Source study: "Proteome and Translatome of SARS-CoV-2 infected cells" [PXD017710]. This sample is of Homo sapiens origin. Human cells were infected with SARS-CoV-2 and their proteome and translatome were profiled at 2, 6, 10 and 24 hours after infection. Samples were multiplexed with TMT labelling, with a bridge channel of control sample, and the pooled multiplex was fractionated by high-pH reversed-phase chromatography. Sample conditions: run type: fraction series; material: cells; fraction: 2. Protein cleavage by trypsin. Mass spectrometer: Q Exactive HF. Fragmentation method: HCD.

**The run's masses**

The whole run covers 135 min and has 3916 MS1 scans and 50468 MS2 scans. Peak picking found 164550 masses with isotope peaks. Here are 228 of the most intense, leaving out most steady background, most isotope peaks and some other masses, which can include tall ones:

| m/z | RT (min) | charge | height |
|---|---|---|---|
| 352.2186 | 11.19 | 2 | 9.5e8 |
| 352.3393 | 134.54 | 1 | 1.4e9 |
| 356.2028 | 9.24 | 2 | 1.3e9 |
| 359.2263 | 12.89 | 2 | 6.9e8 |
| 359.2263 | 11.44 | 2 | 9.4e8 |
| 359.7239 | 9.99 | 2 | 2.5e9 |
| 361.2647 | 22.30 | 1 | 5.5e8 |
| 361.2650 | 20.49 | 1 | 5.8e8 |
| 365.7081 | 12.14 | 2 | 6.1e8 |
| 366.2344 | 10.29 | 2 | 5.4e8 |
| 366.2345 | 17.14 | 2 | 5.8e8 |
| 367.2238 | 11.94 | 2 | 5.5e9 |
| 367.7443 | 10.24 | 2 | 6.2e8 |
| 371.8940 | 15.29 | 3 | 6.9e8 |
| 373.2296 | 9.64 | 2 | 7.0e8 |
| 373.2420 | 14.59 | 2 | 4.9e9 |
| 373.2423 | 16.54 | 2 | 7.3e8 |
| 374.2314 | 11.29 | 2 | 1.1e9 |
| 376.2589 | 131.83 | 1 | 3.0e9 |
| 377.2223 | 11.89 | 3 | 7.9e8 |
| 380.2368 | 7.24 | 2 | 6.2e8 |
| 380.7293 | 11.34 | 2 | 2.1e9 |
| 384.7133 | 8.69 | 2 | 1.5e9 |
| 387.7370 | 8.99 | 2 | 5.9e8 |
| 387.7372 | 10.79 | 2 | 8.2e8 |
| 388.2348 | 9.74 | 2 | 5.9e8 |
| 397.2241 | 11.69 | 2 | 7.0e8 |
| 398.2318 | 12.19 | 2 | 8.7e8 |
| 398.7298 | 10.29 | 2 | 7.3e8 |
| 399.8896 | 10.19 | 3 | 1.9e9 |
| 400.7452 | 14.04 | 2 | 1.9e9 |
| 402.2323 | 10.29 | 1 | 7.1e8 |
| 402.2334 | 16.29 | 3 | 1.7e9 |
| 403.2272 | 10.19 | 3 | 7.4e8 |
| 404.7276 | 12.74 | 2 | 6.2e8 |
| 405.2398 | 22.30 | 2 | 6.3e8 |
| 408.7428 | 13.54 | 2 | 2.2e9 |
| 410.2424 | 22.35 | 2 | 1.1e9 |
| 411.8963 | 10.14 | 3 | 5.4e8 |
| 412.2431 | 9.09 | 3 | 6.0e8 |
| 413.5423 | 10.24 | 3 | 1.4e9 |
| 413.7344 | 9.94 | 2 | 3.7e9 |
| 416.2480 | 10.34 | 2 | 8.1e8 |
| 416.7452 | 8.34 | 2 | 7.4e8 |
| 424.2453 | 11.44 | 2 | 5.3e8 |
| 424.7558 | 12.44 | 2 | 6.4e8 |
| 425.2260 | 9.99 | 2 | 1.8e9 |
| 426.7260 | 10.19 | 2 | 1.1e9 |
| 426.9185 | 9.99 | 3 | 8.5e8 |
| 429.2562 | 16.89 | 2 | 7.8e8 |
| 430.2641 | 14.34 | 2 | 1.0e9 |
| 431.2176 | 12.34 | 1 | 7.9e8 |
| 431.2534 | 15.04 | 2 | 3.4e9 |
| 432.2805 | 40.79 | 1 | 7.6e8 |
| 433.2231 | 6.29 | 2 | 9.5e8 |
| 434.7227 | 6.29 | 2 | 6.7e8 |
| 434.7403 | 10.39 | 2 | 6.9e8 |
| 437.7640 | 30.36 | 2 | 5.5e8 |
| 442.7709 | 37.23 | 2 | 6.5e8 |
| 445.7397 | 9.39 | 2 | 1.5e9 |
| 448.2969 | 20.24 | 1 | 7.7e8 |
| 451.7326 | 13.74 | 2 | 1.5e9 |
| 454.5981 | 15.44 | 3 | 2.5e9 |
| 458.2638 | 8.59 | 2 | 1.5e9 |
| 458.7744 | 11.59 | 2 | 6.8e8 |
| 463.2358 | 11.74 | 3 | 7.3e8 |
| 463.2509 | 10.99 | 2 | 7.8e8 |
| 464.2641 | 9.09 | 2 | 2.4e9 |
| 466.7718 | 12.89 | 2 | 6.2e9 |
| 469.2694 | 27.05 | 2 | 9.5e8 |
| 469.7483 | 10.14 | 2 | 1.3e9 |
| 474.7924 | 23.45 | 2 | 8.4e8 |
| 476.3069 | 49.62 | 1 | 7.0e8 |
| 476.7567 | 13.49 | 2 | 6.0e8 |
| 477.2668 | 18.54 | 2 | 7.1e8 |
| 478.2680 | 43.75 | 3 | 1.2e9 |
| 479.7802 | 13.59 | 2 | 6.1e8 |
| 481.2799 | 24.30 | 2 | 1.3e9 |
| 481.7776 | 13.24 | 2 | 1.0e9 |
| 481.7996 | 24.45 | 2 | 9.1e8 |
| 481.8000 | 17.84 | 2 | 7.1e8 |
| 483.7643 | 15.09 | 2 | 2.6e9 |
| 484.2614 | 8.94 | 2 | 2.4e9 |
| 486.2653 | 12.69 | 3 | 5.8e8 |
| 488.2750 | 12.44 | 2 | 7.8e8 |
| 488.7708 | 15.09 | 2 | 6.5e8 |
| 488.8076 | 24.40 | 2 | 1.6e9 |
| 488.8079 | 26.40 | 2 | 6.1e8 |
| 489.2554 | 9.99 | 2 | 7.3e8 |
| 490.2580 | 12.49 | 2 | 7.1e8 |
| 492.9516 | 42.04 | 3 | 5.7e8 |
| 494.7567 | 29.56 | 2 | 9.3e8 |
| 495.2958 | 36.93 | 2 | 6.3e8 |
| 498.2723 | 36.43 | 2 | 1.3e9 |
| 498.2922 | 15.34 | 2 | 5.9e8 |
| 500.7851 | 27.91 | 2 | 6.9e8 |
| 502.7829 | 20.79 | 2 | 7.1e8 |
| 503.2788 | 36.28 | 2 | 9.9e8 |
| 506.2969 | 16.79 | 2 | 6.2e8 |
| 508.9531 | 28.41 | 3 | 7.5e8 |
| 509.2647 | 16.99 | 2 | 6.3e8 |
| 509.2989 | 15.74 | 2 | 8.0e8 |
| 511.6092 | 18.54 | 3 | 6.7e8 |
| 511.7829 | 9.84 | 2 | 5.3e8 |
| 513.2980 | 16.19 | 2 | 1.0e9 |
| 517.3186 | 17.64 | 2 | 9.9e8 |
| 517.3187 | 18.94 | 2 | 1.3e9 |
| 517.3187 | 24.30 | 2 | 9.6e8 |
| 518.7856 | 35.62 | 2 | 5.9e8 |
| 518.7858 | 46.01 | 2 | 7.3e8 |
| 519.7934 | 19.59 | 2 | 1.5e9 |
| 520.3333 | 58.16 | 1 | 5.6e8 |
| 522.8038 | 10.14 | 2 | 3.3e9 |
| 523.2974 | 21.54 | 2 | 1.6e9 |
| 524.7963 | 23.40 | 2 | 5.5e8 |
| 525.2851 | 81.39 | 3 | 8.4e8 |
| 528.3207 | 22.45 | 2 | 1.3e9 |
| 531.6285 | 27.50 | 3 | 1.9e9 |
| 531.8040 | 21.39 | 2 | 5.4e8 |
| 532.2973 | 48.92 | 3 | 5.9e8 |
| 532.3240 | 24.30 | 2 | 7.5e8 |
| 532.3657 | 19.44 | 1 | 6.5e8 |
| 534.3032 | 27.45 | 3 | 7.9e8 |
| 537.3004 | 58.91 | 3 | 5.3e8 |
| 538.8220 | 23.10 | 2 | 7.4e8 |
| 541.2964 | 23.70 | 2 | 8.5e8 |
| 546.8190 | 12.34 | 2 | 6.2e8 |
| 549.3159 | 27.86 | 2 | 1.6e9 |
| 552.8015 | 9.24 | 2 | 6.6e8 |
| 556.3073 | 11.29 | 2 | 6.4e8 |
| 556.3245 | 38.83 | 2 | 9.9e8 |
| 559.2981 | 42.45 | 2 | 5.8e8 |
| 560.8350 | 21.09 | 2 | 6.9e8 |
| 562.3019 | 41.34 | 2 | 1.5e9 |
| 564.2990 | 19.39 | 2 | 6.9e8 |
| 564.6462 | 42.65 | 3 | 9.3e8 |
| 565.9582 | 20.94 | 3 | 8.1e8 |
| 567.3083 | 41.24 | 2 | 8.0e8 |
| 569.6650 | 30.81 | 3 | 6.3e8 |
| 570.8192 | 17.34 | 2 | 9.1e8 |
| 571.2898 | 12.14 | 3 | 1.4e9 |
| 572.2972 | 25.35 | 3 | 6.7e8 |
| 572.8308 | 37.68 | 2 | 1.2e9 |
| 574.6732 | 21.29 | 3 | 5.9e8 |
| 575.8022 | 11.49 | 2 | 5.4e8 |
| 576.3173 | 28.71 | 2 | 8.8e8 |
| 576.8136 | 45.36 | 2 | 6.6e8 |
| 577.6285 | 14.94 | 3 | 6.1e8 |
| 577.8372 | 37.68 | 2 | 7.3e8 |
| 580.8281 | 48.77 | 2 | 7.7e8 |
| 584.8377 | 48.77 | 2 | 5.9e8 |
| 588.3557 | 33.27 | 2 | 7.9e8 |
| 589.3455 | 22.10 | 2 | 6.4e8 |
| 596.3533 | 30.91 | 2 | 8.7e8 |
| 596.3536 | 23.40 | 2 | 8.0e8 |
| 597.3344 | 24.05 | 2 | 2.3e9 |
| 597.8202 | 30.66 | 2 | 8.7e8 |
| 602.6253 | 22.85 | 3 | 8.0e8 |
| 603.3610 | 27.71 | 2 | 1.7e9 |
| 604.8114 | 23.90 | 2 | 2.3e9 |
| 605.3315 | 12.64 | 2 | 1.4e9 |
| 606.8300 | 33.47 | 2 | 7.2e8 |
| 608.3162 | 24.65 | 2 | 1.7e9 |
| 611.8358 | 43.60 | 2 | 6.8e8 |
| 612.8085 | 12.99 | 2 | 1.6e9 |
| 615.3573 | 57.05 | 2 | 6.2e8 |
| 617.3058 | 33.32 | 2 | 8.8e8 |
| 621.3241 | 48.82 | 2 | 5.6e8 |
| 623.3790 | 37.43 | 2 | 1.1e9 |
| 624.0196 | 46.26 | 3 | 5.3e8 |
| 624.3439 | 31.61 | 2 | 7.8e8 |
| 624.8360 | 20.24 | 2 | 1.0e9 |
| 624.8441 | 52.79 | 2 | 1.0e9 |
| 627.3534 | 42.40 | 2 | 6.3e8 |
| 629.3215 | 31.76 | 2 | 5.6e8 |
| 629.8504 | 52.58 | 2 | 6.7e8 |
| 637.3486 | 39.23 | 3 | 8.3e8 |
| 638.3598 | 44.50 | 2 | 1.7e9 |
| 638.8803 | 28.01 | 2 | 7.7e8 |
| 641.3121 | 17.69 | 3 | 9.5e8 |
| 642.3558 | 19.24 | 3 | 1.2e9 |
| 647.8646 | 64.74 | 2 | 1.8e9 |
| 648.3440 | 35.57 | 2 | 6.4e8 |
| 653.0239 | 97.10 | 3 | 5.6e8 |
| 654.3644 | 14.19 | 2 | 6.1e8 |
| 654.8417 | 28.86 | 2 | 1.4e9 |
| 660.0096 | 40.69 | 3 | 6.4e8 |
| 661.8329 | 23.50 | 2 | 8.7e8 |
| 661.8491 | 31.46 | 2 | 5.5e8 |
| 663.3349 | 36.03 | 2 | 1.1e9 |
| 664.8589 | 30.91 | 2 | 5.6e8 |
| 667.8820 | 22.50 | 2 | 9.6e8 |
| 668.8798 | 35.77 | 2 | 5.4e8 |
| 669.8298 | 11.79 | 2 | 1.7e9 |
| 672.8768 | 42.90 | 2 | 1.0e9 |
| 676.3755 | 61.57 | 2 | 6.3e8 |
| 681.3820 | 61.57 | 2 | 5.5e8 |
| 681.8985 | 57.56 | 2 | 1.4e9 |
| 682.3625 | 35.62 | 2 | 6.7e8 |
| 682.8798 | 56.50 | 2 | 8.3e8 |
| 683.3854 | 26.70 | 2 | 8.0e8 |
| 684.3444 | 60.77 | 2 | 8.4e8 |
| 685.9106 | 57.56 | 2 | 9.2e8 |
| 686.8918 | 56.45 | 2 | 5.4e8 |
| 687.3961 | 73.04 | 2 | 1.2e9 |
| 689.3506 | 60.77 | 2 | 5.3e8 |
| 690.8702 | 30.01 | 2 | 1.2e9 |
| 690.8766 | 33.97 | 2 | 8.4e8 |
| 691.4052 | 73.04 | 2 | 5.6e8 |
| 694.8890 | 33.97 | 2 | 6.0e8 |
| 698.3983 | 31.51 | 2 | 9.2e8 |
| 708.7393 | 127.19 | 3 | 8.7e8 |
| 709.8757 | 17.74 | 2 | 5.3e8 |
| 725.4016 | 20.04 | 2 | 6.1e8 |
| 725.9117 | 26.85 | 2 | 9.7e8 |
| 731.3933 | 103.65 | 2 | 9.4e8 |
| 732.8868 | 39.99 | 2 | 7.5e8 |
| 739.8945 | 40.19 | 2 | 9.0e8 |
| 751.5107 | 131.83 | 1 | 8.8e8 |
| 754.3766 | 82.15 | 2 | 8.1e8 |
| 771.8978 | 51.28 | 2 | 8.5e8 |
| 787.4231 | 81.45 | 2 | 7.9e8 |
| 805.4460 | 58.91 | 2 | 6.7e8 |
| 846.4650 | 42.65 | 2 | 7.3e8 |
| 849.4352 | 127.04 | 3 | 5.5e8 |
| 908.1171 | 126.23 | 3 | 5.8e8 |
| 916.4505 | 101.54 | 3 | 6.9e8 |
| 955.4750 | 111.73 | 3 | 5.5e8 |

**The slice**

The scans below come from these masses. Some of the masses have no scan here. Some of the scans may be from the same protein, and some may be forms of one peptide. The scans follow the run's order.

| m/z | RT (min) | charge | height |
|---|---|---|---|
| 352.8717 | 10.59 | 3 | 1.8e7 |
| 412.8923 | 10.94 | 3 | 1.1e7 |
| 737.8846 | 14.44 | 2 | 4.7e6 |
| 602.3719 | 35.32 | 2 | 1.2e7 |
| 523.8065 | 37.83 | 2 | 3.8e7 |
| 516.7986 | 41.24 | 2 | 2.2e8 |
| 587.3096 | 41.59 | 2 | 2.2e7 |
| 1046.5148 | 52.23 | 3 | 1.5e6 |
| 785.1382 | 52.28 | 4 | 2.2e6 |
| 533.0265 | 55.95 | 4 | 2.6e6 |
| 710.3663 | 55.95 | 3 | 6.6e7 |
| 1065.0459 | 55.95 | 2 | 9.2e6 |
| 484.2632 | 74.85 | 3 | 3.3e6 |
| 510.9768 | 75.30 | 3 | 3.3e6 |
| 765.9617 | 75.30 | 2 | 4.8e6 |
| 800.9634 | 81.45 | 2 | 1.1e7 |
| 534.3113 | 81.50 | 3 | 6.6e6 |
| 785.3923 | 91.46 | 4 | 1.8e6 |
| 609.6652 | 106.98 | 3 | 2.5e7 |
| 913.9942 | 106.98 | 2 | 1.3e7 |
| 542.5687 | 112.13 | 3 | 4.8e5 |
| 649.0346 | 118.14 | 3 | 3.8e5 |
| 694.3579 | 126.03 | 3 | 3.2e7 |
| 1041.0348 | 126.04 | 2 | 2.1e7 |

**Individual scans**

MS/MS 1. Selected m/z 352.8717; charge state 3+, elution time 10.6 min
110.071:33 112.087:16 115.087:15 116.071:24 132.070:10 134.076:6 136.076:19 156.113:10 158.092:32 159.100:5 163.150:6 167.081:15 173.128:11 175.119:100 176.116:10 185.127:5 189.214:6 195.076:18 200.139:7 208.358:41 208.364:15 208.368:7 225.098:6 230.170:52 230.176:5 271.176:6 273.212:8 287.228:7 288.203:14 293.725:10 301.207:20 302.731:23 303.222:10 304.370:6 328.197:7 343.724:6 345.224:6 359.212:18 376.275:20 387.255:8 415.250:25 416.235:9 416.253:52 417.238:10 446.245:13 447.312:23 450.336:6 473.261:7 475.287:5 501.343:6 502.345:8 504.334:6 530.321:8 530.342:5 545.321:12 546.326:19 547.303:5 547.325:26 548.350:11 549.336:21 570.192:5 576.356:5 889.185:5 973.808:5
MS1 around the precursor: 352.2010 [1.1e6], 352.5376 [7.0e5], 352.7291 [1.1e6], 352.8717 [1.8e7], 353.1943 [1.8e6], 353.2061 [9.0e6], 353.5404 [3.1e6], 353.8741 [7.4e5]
Sequence: unknown

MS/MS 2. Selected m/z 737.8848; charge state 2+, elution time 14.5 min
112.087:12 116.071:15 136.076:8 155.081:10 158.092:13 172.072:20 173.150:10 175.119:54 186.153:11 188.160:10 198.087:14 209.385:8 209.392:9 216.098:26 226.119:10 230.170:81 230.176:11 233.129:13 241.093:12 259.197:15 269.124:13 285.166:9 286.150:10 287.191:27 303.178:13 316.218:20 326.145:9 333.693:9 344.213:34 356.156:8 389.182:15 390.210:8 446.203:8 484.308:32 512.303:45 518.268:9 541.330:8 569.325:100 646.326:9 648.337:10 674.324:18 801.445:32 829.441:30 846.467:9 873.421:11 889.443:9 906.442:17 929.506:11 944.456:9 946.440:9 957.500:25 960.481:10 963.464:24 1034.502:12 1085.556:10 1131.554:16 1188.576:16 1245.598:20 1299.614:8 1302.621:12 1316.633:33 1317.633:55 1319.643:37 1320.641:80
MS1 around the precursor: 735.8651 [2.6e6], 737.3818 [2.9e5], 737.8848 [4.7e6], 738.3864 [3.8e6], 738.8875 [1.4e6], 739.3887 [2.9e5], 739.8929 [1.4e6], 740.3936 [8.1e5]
Sequence: [TMT6plex]-GGPAGPYQQSQR (confidence 0.99)
Ions assigned: 569.325 b5, 230.170 cleaved tag, 175.119 y1, 512.303 b4, 344.213 b2, 801.445 a7, 484.308 a4, 829.441 b7, 287.191 b1, 216.098 int(QS), 957.500 b8, 963.464 y8, 316.218 a2, 906.442 y7, 1131.554 y10, 1188.576 y11, 259.197 a1, 389.182 int(PYQ), 198.087 int(QS-18), 303.178 y2, 158.092 y1-17, 1034.502 y9, 112.087 imm R-17, 929.506 a8, 286.150 y2-17, 226.119 int(GPA), 155.081 int(GP), 1085.556 b9, 646.326 y5, 946.440 y8-17, 518.268 y4, 285.166 y2-18, 541.330 a5, 136.076 imm Y, 446.203 int(GPYQ), 390.210 y3

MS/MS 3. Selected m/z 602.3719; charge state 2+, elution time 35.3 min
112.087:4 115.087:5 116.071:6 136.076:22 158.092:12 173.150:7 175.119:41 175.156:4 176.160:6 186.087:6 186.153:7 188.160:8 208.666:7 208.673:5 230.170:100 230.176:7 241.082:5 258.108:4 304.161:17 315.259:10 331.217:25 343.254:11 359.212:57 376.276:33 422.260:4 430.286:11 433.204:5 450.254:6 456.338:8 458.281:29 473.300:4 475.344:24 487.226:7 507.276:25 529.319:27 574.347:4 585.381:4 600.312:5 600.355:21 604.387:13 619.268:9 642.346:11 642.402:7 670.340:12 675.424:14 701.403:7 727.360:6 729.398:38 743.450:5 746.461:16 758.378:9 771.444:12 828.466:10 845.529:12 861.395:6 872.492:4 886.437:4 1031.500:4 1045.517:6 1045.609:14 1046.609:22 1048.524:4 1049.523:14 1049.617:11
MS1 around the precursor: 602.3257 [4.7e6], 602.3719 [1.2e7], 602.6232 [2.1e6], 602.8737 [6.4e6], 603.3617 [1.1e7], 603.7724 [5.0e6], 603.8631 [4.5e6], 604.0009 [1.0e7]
Sequence: [TMT6plex]-GLEAEVK[TMT6plex] (confidence 0.80) / other (confidence 0.20)
Ions assigned: 230.170 cleaved tag, 729.398 b5, 376.276 y1, 529.319 b3, 475.344 y2, 600.355 b4, 675.424 y4, 604.387 y3, 828.466 b6, 701.403 a5
Further peaks fit a co-eluting peptide: [TMT6plex]-LLEGEEER, charge 2, m/z 602.33; its peaks: 175.119 y1, 304.161 y2, 433.204 y3, 456.338 b2, 585.381 b3, 619.268 y5, 642.402 b4, 771.444 b5, 861.395 y7

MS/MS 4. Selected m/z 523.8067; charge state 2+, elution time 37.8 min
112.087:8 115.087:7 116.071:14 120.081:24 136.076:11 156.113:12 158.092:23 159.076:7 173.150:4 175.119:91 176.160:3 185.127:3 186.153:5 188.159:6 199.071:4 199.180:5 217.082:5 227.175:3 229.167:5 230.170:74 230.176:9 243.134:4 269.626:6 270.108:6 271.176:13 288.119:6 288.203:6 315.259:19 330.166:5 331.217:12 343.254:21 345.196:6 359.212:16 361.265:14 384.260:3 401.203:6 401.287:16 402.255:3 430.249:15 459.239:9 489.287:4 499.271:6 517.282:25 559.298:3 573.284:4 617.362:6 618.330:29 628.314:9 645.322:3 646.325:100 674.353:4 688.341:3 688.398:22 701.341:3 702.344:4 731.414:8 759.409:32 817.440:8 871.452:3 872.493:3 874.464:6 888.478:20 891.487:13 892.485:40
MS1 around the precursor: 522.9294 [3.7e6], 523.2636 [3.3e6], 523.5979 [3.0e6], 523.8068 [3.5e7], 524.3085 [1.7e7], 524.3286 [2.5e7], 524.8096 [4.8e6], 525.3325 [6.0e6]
Sequence: [TMT6plex]-EASELLR (confidence 0.99)
Ions assigned: 646.325 b4, 175.119 y1, 230.170 cleaved tag, 759.409 b5, 618.330 a4, 517.282 b3, 158.092 y1-17, 688.398 y6, 401.287 y3, 359.212 b1, 430.249 b2, 271.176 y2-17, 331.217 a1, 628.314 b4-18, 731.414 a5, 112.087 imm R-17, 159.076 int(AS), 288.119 int(ASE), 401.203 int(ASEL), 270.108 int(ASE-18), 617.362 y5, 288.203 y2, 499.271 b3-18, 199.180 int(LL-28), 217.082 int(SE), 330.166 int(SEL), 489.287 a3, 199.071 int(SE-18), 243.134 int(EL), 872.493 b6, 227.175 int(LL), 402.255 a2, 384.260 y3-17

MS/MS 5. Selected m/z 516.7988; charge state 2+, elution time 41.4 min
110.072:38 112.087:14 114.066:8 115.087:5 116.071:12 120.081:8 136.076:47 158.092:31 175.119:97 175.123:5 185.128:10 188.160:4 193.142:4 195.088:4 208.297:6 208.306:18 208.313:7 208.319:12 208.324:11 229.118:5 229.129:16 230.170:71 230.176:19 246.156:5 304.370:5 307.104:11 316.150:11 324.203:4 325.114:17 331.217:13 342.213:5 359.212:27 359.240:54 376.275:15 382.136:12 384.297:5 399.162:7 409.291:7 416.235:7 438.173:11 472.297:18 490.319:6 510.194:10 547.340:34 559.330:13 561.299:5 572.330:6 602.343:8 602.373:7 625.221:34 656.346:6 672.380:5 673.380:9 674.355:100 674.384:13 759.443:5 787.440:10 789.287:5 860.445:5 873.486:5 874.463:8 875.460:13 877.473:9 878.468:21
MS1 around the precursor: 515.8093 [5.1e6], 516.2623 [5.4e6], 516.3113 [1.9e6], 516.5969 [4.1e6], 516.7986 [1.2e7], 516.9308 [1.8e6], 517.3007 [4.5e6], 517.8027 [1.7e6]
Sequence: [TMT6plex]-EISDIAR (confidence 0.90) / [TMT6plex]-ELSDLAR (confidence 0.10)
Ions assigned, taking the likeliest candidate: 674.355 b4, 175.119 y1, 230.170 cleaved tag, 359.240 y3, 158.092 y1-17, 359.212 b1, 472.297 b2, 229.129 y2-17, 112.087 imm R-17, 559.330 b3, 331.217 a1, 674.384 y6, 316.150 int(ISD), 185.128 int(IA), 787.440 b5, 656.346 b4-18, 246.156 y2, 229.118 int(DI), 342.213 y3-17, 759.443 a5, 561.299 y5

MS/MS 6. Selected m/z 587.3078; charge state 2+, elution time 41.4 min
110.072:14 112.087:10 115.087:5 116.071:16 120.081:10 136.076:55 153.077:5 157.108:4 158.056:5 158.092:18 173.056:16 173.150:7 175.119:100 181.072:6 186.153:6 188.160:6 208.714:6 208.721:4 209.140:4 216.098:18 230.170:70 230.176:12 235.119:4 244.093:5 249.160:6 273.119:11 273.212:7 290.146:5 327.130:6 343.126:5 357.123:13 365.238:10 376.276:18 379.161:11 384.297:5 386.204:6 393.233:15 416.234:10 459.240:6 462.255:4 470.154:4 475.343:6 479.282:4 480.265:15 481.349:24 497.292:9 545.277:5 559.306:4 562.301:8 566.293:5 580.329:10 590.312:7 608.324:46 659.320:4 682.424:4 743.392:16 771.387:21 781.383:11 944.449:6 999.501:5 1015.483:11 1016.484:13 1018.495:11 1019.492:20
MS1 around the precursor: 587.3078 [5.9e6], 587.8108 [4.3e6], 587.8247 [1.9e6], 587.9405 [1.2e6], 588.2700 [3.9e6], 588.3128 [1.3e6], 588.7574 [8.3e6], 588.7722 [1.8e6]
Sequence: [TMT6plex]-YSQYLDR (confidence 0.99)
Ions assigned: 175.119 y1, 230.170 cleaved tag, 136.076 imm Y, 608.324 b3, 771.387 b4, 158.092 y1-17, 216.098 int(SQ), 743.392 a4, 480.265 b2, 393.233 b1, 273.119 y2-17, 379.161 int(SQY), 781.383 y6, 112.087 imm R-17, 365.238 a1, 580.329 a3, 590.312 b3-18, 386.204 y3-17, 999.501 b6, 290.146 y2, 566.293 y4, 462.255 b2-18, 157.108 y1-18

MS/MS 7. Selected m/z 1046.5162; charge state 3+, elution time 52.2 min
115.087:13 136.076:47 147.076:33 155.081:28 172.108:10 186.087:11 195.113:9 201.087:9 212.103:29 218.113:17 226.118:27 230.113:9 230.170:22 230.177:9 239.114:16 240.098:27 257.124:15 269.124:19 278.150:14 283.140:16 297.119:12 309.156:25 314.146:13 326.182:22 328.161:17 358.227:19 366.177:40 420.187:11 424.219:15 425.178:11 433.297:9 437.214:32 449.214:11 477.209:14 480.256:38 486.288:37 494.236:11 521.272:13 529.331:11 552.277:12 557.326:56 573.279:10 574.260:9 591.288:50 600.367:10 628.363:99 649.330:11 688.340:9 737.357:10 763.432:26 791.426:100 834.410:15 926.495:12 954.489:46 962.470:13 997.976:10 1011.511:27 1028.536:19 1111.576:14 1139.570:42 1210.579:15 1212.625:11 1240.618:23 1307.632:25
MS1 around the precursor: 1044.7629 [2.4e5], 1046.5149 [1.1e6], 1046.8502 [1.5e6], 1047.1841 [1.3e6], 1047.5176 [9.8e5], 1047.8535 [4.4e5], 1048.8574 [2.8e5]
Sequence: [TMT6plex]-QQAAYYGQTPGPGGPQPPPTQQGQQQAQ (confidence 0.90)
Ions assigned: 791.426 b5, 628.363 b4, 557.326 b3, 136.076 imm Y, 954.489 b6, 1139.570 b8, 366.177 int(PGPGG), 486.288 b2, 147.076 y1, 437.214 int(PGGPQ), 212.103 int(GPG), 155.081 int(PG), 226.118 int(PQ), 1011.511 b7, 763.432 a5, 1307.632 y12, 309.156 int(PGPG), 1240.618 b9, 230.170 cleaved tag, 358.227 b1, 269.124 int(GPGG), 328.161 y3-18, 218.113 y2, 283.140 int(GPQ), 424.219 int(PPTQ), 1210.579 y11, 257.124 int(QQ), 1111.576 a8, 521.272 int(PPPTQ), 314.146 int(QQG), 926.495 a6, 552.277 int(PPTQQ), 529.331 a3, 1212.625 a9, 186.087 int(GQ), 649.330 int(PPPTQQ), 600.367 a4, 230.113 int(QT), 195.113 int(PP), 201.087 y2-17

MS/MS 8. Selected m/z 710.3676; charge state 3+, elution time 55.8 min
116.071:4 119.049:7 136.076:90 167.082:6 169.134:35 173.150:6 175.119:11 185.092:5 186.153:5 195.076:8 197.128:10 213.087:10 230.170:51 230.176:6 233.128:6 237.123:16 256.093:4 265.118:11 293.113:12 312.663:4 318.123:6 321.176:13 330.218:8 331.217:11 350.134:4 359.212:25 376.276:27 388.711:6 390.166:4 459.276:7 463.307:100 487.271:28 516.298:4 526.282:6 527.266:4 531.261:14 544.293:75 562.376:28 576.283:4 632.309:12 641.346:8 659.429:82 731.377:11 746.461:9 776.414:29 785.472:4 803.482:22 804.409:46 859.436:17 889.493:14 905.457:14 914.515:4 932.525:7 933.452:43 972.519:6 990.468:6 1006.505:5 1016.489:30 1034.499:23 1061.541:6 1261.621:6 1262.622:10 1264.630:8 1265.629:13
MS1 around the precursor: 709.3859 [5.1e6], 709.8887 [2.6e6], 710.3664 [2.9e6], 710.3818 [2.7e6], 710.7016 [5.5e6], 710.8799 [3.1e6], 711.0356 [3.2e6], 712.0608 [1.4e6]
Sequence: [TMT6plex]-EQGPYETYEGSPVSK[TMT6plex] (confidence 0.99)
Ions assigned: 463.307 y2, 136.076 imm Y, 659.429 y4, 544.293 b3, 230.170 cleaved tag, 804.409 b5, 933.452 b6, 169.134 int(PV-28), 1016.489 b7-18, 776.414 a5, 562.376 y3, 487.271 b2, 376.276 y1, 359.212 b1, 1034.499 b7, 803.482 y6, 237.123 int(TY-28), 905.457 a6, 293.113 int(YE), 331.217 a1, 265.118 int(TY), 197.128 int(PV), 746.461 y5, 330.218 y4^2, 641.346 b4, 932.525 y7, 459.276 a2, 167.082 int(SP-18), 526.282 b3-18, 1006.505 a7, 185.092 int(SP), 785.472 y6-18, 390.166 int(PYE), 527.266 b3-17, 914.515 y7-18, 516.298 a3, 350.134 int(YEG)

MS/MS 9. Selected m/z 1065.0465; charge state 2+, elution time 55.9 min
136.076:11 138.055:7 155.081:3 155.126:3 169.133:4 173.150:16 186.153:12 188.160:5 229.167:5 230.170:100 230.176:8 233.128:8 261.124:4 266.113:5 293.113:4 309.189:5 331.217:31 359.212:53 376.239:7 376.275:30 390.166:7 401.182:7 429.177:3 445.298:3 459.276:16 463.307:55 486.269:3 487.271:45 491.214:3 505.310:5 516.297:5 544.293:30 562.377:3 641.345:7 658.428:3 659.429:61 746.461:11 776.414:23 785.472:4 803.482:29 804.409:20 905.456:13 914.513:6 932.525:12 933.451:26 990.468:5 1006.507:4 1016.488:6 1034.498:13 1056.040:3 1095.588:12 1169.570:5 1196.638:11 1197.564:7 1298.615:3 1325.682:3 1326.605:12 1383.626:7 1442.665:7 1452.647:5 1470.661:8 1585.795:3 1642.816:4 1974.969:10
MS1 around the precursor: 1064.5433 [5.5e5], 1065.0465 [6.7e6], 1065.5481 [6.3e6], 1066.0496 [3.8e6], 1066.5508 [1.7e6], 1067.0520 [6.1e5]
The same neutral mass as scan 8, in a different charge state and at about the same time. Shared peaks include that scan's b7, y1, y2, y3, y4, y5, y6 and y7.
Sequence: [TMT6plex]-EQGPYETYEGSPVSK[TMT6plex] (confidence 0.99)
Ions assigned: 230.170 cleaved tag, 659.429 y4, 463.307 y2, 359.212 b1, 487.271 b2, 331.217 a1, 376.275 y1, 544.293 b3, 803.482 y6, 933.451 b6, 776.414 a5, 804.409 b5, 459.276 a2, 905.456 a6, 1034.498 b7, 1095.588 y8, 932.525 y7, 1326.605 b9, 1196.638 y9, 136.076 imm Y, 746.461 y5, 1470.661 b11, 233.128 int(PY-28), 1383.626 b10, 1197.564 b8, 641.345 b4, 1442.665 a11, 390.166 int(PYE), 1016.488 b7-18, 914.513 y7-18, 1169.570 a8, 1452.647 b11-18, 516.297 a3, 261.124 int(PY), 1642.816 y13, 785.472 y6-18, 293.113 int(YE), 1006.507 a7, 1325.682 y10, 1056.040 p-18^2, 1585.795 y12, 155.081 int(GP), 445.298 y2-18, 562.377 y3, 1298.615 a9, 491.214 int(PYET)

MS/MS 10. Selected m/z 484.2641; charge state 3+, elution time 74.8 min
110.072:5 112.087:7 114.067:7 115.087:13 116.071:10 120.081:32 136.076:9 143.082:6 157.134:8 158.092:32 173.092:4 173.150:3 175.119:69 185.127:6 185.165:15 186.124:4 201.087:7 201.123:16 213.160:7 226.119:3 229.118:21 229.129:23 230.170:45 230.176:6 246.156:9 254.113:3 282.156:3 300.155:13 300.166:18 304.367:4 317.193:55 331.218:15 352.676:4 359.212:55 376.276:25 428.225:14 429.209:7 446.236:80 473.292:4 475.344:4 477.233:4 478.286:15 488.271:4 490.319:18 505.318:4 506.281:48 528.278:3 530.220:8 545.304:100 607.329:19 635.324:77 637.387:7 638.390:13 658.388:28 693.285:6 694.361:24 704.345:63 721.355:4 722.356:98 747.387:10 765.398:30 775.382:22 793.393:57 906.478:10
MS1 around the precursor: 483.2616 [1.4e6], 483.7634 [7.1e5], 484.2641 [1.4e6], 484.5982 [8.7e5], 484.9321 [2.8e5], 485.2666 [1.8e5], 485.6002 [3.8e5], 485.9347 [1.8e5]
Sequence: [TMT6plex]-EFESAIVEAAR (confidence 0.99)
Ions assigned: 545.304 y5, 722.356 b4, 446.236 y4, 635.324 b3, 175.119 y1, 704.345 b4-18, 793.393 b5, 317.193 y3, 359.212 b1, 506.281 b2, 230.170 cleaved tag, 158.092 y1-17, 120.081 imm F, 765.398 a5, 658.388 y6, 694.361 a4, 229.129 y2-17, 775.382 b5-18, 229.118 int(VE), 607.329 a3, 300.166 y3-17, 201.123 int(VE-28), 331.218 a1, 185.165 int(IV-28), 478.286 a2, 428.225 y4-18, 115.087 int(AA-28), 300.155 int(VEA), 906.478 b6, 246.156 y2, 157.134 int(AI-28), 201.087 int(EA), 213.160 int(IV), 112.087 imm R-17, 429.209 y4-17, 143.082 int(AA), 185.127 int(AI), 488.271 b2-18, 173.092 int(EA-28), 528.278 y5-17

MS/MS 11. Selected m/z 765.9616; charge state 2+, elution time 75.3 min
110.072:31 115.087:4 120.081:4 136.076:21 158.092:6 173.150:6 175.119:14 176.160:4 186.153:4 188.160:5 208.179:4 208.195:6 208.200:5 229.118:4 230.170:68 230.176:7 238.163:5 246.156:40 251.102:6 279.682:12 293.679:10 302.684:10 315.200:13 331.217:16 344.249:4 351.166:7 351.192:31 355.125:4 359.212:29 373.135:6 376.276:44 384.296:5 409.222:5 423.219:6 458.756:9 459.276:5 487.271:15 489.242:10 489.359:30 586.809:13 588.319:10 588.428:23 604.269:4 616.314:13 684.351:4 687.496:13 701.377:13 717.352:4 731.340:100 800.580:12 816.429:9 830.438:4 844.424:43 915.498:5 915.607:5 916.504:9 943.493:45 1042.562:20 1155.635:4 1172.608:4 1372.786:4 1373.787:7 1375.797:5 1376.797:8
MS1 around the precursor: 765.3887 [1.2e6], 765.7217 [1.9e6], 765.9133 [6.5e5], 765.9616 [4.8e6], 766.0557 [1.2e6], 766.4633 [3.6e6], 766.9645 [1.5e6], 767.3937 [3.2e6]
Sequence: [TMT6plex]-EQEDIVVLK[TMT6plex] (confidence 0.99)
Ions assigned: 731.340 b4, 230.170 cleaved tag, 943.493 b6, 376.276 y1, 844.424 b5, 489.359 y2, 359.212 b1, 588.428 y3, 1042.562 b7, 331.217 a1, 487.271 b2, 687.496 y4, 616.314 b3, 800.580 y5, 588.319 a3, 816.429 a5, 373.135 int(QED), 915.607 y6, 459.276 a2, 915.498 a6, 1155.635 b8, 344.249 y4^2, 229.118 int(DI), 355.125 int(QED-18)

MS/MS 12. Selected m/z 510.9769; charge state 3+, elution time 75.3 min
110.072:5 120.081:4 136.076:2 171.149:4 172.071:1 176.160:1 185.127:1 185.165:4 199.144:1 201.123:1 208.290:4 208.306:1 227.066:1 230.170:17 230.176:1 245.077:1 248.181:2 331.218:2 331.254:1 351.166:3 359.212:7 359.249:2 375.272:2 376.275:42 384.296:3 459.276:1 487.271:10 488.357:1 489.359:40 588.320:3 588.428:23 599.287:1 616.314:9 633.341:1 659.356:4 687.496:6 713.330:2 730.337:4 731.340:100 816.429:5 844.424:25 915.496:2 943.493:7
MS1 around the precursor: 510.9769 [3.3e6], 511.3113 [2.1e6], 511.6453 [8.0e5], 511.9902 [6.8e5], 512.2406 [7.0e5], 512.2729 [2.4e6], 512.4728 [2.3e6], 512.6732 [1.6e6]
The same neutral mass as scan 11, in a different charge state and at about the same time. The peaks in common include that scan's b3, b4, b5, b6, y1, y2, y3 and y4.
Sequence: [TMT6plex]-EQEDIVVLK[TMT6plex] (confidence 0.99)
Ions assigned: 731.340 b4, 376.275 y1, 489.359 y2, 844.424 b5, 588.428 y3, 230.170 cleaved tag, 487.271 b2, 616.314 b3, 359.212 b1, 943.493 b6, 687.496 y4, 816.429 a5, 171.149 int(VV-28), 588.320 a3, 915.496 a6, 331.218 a1, 359.249 y1-17, 713.330 b4-18, 599.287 b3-17, 227.066 int(ED-18), 459.276 a2, 245.077 int(ED), 199.144 int(VV)

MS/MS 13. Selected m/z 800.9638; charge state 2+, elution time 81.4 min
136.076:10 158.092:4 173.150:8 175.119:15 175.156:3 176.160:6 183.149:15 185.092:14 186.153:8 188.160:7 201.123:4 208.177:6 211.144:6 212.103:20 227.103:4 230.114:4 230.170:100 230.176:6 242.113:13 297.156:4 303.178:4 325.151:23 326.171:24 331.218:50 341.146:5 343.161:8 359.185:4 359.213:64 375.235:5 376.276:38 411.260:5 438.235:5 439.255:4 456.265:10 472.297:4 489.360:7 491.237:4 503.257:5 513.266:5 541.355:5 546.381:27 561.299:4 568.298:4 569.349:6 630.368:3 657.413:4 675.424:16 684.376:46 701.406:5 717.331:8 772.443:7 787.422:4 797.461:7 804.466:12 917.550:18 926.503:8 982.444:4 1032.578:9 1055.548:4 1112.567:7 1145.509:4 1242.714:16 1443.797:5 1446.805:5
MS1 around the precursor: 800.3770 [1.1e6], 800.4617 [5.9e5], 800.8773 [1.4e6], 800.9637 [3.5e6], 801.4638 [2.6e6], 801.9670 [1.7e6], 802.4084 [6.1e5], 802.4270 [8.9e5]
Sequence: [TMT6plex]-EPIDIEEGIK[TMT6plex] (confidence 0.99)
Ions assigned: 230.170 cleaved tag, 359.213 b1, 331.218 a1, 684.376 b4, 376.276 y1, 546.381 y3, 326.171 int(PID), 917.550 y6, 1242.714 y9, 675.424 y4, 183.149 int(PI-28), 804.466 y5, 456.265 b2, 1032.578 y7, 926.503 b6, 1112.567 b8, 489.360 y2, 797.461 b5, 211.144 int(PI), 569.349 b3, 541.355 a3, 657.413 y4-18, 1055.548 b7, 439.255 int(PIDI), 568.298 int(PIDIE)

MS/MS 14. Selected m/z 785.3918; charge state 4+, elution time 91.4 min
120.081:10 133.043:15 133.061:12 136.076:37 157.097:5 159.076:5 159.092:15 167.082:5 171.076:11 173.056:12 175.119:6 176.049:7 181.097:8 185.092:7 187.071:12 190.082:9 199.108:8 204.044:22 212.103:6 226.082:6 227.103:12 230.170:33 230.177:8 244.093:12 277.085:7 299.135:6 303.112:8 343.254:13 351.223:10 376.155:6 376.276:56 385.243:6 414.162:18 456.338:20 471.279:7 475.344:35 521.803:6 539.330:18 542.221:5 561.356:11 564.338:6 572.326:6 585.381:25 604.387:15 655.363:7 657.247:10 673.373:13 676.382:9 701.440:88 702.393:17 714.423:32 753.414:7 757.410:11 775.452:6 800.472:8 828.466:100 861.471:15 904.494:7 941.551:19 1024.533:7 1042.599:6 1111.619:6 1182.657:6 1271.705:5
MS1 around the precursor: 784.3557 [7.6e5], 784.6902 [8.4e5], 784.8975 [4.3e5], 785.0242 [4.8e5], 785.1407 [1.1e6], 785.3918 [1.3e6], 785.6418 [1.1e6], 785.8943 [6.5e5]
Sequence: [TMT6plex]-IIEENITSAAPSNDQDGEYC[Carbamidomethyl]PEVK[TMT6plex] with an M+1 precursor (confidence 0.98)
Ions assigned: 828.466 b5, 701.440 y4, 376.276 y1, 136.076 imm Y, 475.344 y2, 230.170 cleaved tag, 714.423 b4, 585.381 b3, 456.338 b2, 941.551 b6, 414.162 int(PSND), 861.471 y5, 133.043 imm C(cam), 604.387 y3, 343.254 b1, 227.103 int(PE), 244.093 int(EN), 187.071 int(GE), 173.056 int(DG), 351.223 y4^2, 657.247 int(PSNDQD), 800.472 a5, 199.108 int(PE-28), 185.092 int(PS), 1024.533 y6, 1111.619 b8-18, 299.135 int(PSN), 1182.657 b9-18, 1042.599 b7, 226.082 int(EN-18), 157.097 int(PS-28), 167.082 int(PS-18), 1271.705 b10, 542.221 int(PSNDQ), 159.076 int(SA)

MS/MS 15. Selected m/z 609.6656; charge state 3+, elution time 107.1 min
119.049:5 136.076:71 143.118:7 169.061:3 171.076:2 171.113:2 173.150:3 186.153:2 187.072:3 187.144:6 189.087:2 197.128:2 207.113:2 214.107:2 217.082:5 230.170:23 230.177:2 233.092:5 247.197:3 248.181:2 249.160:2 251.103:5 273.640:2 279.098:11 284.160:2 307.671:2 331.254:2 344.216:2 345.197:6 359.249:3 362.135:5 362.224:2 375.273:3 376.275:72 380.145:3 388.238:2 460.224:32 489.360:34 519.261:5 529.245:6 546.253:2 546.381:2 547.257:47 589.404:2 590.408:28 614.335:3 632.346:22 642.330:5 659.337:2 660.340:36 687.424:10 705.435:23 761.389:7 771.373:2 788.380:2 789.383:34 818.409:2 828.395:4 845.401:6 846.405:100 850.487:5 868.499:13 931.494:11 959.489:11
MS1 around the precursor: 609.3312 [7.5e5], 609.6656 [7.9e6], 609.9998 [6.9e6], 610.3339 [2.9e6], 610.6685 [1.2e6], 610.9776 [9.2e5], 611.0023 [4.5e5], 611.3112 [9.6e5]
Sequence: [TMT6plex]-DDSIEGIYDTLK[TMT6plex] (confidence 0.99)
Ions assigned: 846.405 b6, 376.275 y1, 136.076 imm Y, 547.257 b3, 660.340 b4, 789.383 b5, 489.360 y2, 460.224 b2, 590.408 y3, 230.170 cleaved tag, 705.435 y4, 632.346 a4, 868.499 y5, 279.098 int(YD), 959.489 b7, 931.494 a7, 687.424 y4-18, 143.118 int(GI-28), 761.389 a5, 345.197 b1, 529.245 b3-18, 519.261 a3, 251.103 int(YD-28), 362.135 int(YDT-18), 642.330 b4-18, 850.487 y5-18, 217.082 int(DT), 828.395 b6-18, 187.072 int(EG), 169.061 int(EG-18), 380.145 int(YDT), 359.249 y1-17, 189.087 int(DT-28), 344.216 y4-18^2, 818.409 a6, 771.373 b5-18, 171.113 int(GI)

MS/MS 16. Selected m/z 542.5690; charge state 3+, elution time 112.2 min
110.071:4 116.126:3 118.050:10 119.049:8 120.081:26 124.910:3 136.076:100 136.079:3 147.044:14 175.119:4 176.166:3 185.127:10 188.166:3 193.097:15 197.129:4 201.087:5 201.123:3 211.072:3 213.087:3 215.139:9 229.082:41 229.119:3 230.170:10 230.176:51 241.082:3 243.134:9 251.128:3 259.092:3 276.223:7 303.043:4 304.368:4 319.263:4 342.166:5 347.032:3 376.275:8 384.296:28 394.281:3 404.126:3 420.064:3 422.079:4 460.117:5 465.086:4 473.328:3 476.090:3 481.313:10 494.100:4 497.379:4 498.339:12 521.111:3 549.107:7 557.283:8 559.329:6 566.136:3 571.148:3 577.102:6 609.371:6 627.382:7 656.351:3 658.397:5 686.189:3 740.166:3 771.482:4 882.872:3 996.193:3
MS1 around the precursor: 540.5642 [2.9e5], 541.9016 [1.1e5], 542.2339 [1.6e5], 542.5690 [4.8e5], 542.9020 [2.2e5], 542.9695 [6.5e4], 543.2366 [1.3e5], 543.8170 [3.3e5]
Sequence: unknown

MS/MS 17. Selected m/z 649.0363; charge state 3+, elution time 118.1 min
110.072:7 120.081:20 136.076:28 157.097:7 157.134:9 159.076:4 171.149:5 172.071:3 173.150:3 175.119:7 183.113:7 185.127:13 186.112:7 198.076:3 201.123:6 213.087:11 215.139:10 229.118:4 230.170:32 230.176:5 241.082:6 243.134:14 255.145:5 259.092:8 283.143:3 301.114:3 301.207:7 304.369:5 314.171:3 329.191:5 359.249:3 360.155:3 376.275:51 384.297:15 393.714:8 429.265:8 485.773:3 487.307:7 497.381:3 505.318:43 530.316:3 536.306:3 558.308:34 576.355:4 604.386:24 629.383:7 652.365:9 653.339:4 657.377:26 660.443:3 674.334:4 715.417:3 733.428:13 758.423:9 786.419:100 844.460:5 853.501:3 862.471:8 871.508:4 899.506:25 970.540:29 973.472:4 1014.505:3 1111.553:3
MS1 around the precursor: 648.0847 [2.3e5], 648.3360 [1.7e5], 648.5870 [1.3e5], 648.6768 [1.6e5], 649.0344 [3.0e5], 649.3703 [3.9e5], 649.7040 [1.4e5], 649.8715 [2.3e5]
Sequence: [TMT6plex]-AQEVELALEEVEK[TMT6plex] (confidence 0.99)
Ions assigned: 786.419 b5, 376.275 y1, 505.318 y2, 558.308 b3, 230.170 cleaved tag, 970.540 b7, 657.377 b4, 899.506 b6, 604.386 y3, 243.134 int(EL), 185.127 int(LA), 733.428 y4, 215.139 int(EL-28), 758.423 a5, 157.134 int(LA-28), 862.471 y5, 259.092 int(EE), 429.265 b2, 301.207 b1, 487.307 y2-18, 629.383 a4, 241.082 int(EE-18), 201.123 int(EV-28), 844.460 y5-18, 229.118 int(EV), 871.508 a6, 715.417 y4-18, 530.316 a3, 359.249 y1-17, 314.171 int(ELA)

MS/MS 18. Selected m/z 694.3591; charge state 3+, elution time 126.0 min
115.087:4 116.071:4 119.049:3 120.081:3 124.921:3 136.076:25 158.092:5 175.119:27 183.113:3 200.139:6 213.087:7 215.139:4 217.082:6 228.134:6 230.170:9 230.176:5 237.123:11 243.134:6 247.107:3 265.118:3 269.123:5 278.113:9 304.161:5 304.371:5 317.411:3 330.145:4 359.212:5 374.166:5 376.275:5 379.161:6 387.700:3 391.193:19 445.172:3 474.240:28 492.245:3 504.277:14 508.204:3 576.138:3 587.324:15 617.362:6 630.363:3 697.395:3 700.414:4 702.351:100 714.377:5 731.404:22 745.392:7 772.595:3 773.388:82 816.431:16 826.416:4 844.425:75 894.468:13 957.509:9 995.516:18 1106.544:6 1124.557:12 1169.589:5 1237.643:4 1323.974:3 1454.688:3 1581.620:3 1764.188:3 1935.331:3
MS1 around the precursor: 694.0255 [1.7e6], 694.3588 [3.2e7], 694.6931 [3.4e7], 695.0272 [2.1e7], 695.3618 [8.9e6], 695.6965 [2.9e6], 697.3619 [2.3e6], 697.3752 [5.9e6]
Sequence: [TMT6plex]-EDIDAAIETYNLLSER (confidence 0.99)
Ions assigned: 702.351 b4, 773.388 b5, 844.425 b6, 474.240 b2, 175.119 y1, 136.076 imm Y, 731.404 y6, 391.193 y3, 995.516 y8, 816.431 a6, 587.324 b3, 504.277 y4, 894.468 y7, 1124.557 y9, 237.123 int(TY-28), 278.113 int(YN), 230.170 cleaved tag, 957.509 b7, 745.392 a5, 243.134 int(IE), 617.362 y5, 379.161 int(TYN), 1106.544 y9-18, 217.082 int(SE), 200.139 int(NL-28), 228.134 int(NL), 359.212 b1, 304.161 y2, 374.166 y3-17, 714.377 y6-17, 1169.589 b9-18, 158.092 y1-17, 1237.643 y10, 215.139 int(IE-28), 826.416 b6-18, 492.245 int(TYNL), 247.107 int(TY-18), 508.204 int(ETYN), 265.118 int(TY)

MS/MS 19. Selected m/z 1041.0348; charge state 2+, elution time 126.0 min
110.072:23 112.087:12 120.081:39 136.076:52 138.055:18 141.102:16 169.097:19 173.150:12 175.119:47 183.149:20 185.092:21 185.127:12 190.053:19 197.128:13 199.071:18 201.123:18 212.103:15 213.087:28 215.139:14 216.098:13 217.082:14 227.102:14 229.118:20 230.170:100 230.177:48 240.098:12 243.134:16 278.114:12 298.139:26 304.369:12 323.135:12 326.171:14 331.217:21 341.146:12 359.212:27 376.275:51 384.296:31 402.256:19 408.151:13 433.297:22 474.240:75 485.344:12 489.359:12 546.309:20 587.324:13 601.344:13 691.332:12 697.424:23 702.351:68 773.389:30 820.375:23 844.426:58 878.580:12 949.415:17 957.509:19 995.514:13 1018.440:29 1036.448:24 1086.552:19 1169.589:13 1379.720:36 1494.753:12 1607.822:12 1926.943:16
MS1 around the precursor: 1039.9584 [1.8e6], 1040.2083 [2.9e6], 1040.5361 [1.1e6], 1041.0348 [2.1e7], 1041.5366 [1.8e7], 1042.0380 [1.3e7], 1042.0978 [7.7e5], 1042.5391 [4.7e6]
Same neutral mass as scan 18, at another charge and at about the same time. The peaks in common include that scan's b2, b3, b4, b5, b6, b7, y1 and y8.
Sequence: [TMT6plex]-EDIDAAIETYNLLSER (confidence 0.99)
Ions assigned: 230.170 cleaved tag, 474.240 b2, 702.351 b4, 844.426 b6, 136.076 imm Y, 175.119 y1, 1379.720 y12, 773.389 b5, 359.212 b1, 331.217 a1, 1086.552 b8, 957.509 b7, 1169.589 b9-18, 587.324 b3, 995.514 y8, 1607.822 y14, 112.087 imm R-17, 1494.753 y13

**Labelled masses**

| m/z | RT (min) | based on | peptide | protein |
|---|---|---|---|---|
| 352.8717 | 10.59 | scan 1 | unassigned | - |
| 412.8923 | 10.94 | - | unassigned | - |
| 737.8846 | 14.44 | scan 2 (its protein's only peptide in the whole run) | [TMT6plex]-GGPAGPYQQSQR | EARS2 (rests on one peptide) |
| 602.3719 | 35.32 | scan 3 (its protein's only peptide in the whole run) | [TMT6plex]-GLEAEVK[TMT6plex] (uncertain) | PLCB2, if the peptide is right (rests on one peptide) |
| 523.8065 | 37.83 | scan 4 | [TMT6plex]-EASELLR | MYO1C (or a close relative) |
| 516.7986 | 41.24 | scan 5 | [TMT6plex]-EISDIAR | CEP290 (or a close relative) |
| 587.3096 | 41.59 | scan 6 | [TMT6plex]-YSQYLDR | SART3 |
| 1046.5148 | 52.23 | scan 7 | [TMT6plex]-QQAAYYGQTPGPGGPQPPPTQQGQQQAQ | KHSRP |
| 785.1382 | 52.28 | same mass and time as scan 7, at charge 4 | [TMT6plex]-QQAAYYGQTPGPGGPQPPPTQQGQQQAQ | KHSRP |
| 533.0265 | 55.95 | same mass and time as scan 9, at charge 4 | [TMT6plex]-EQGPYETYEGSPVSK[TMT6plex] | RRM1 |
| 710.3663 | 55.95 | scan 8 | [TMT6plex]-EQGPYETYEGSPVSK[TMT6plex] | RRM1 |
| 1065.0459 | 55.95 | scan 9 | [TMT6plex]-EQGPYETYEGSPVSK[TMT6plex] | RRM1 |
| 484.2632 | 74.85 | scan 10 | [TMT6plex]-EFESAIVEAAR | SART3 |
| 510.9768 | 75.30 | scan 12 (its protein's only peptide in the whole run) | [TMT6plex]-EQEDIVVLK[TMT6plex] | ITSN1 (rests on one peptide) |
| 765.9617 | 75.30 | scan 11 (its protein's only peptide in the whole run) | [TMT6plex]-EQEDIVVLK[TMT6plex] | ITSN1 (rests on one peptide) |
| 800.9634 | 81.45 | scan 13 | [TMT6plex]-EPIDIEEGIK[TMT6plex] | SUCLA2 |
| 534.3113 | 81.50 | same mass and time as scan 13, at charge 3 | [TMT6plex]-EPIDIEEGIK[TMT6plex] | SUCLA2 |
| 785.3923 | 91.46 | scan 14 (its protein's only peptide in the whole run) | [TMT6plex]-IIEENITSAAPSNDQDGEYC[Carbamidomethyl]PEVK[TMT6plex] with an M+1 precursor | SRPK2 (rests on one peptide) |
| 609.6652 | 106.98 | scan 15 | [TMT6plex]-DDSIEGIYDTLK[TMT6plex] | RRM1 |
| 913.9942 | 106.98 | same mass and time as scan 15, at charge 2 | [TMT6plex]-DDSIEGIYDTLK[TMT6plex] | RRM1 |
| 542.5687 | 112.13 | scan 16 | unassigned | - |
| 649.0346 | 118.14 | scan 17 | [TMT6plex]-AQEVELALEEVEK[TMT6plex] | CEP290 |
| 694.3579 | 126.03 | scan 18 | [TMT6plex]-EDIDAAIETYNLLSER | RRM1 |
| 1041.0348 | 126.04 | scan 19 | [TMT6plex]-EDIDAAIETYNLLSER | RRM1 |

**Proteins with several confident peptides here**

- Scans 5 and 17: 2 peptides of Centrosomal protein of 290 kDa (CEP290, O15078). These scans cover residues 63-75 and 1157-1163 of its 2479 residues. 1 of the peptides could also come from a close relative.
- Scans 6 and 10: 2 peptides of Spliceosome associated factor 3, U4/U6 recycling protein (SART3, Q15020). These scans cover residues 233-243 and 350-356 of its 963 residues.
- Scans 8, 9, 15, 18 and 19: 3 peptides of Ribonucleoside-diphosphate reductase large subunit (RRM1, P23921). These scans cover residues 181-196, 225-236 and 549-563 of its 792 residues.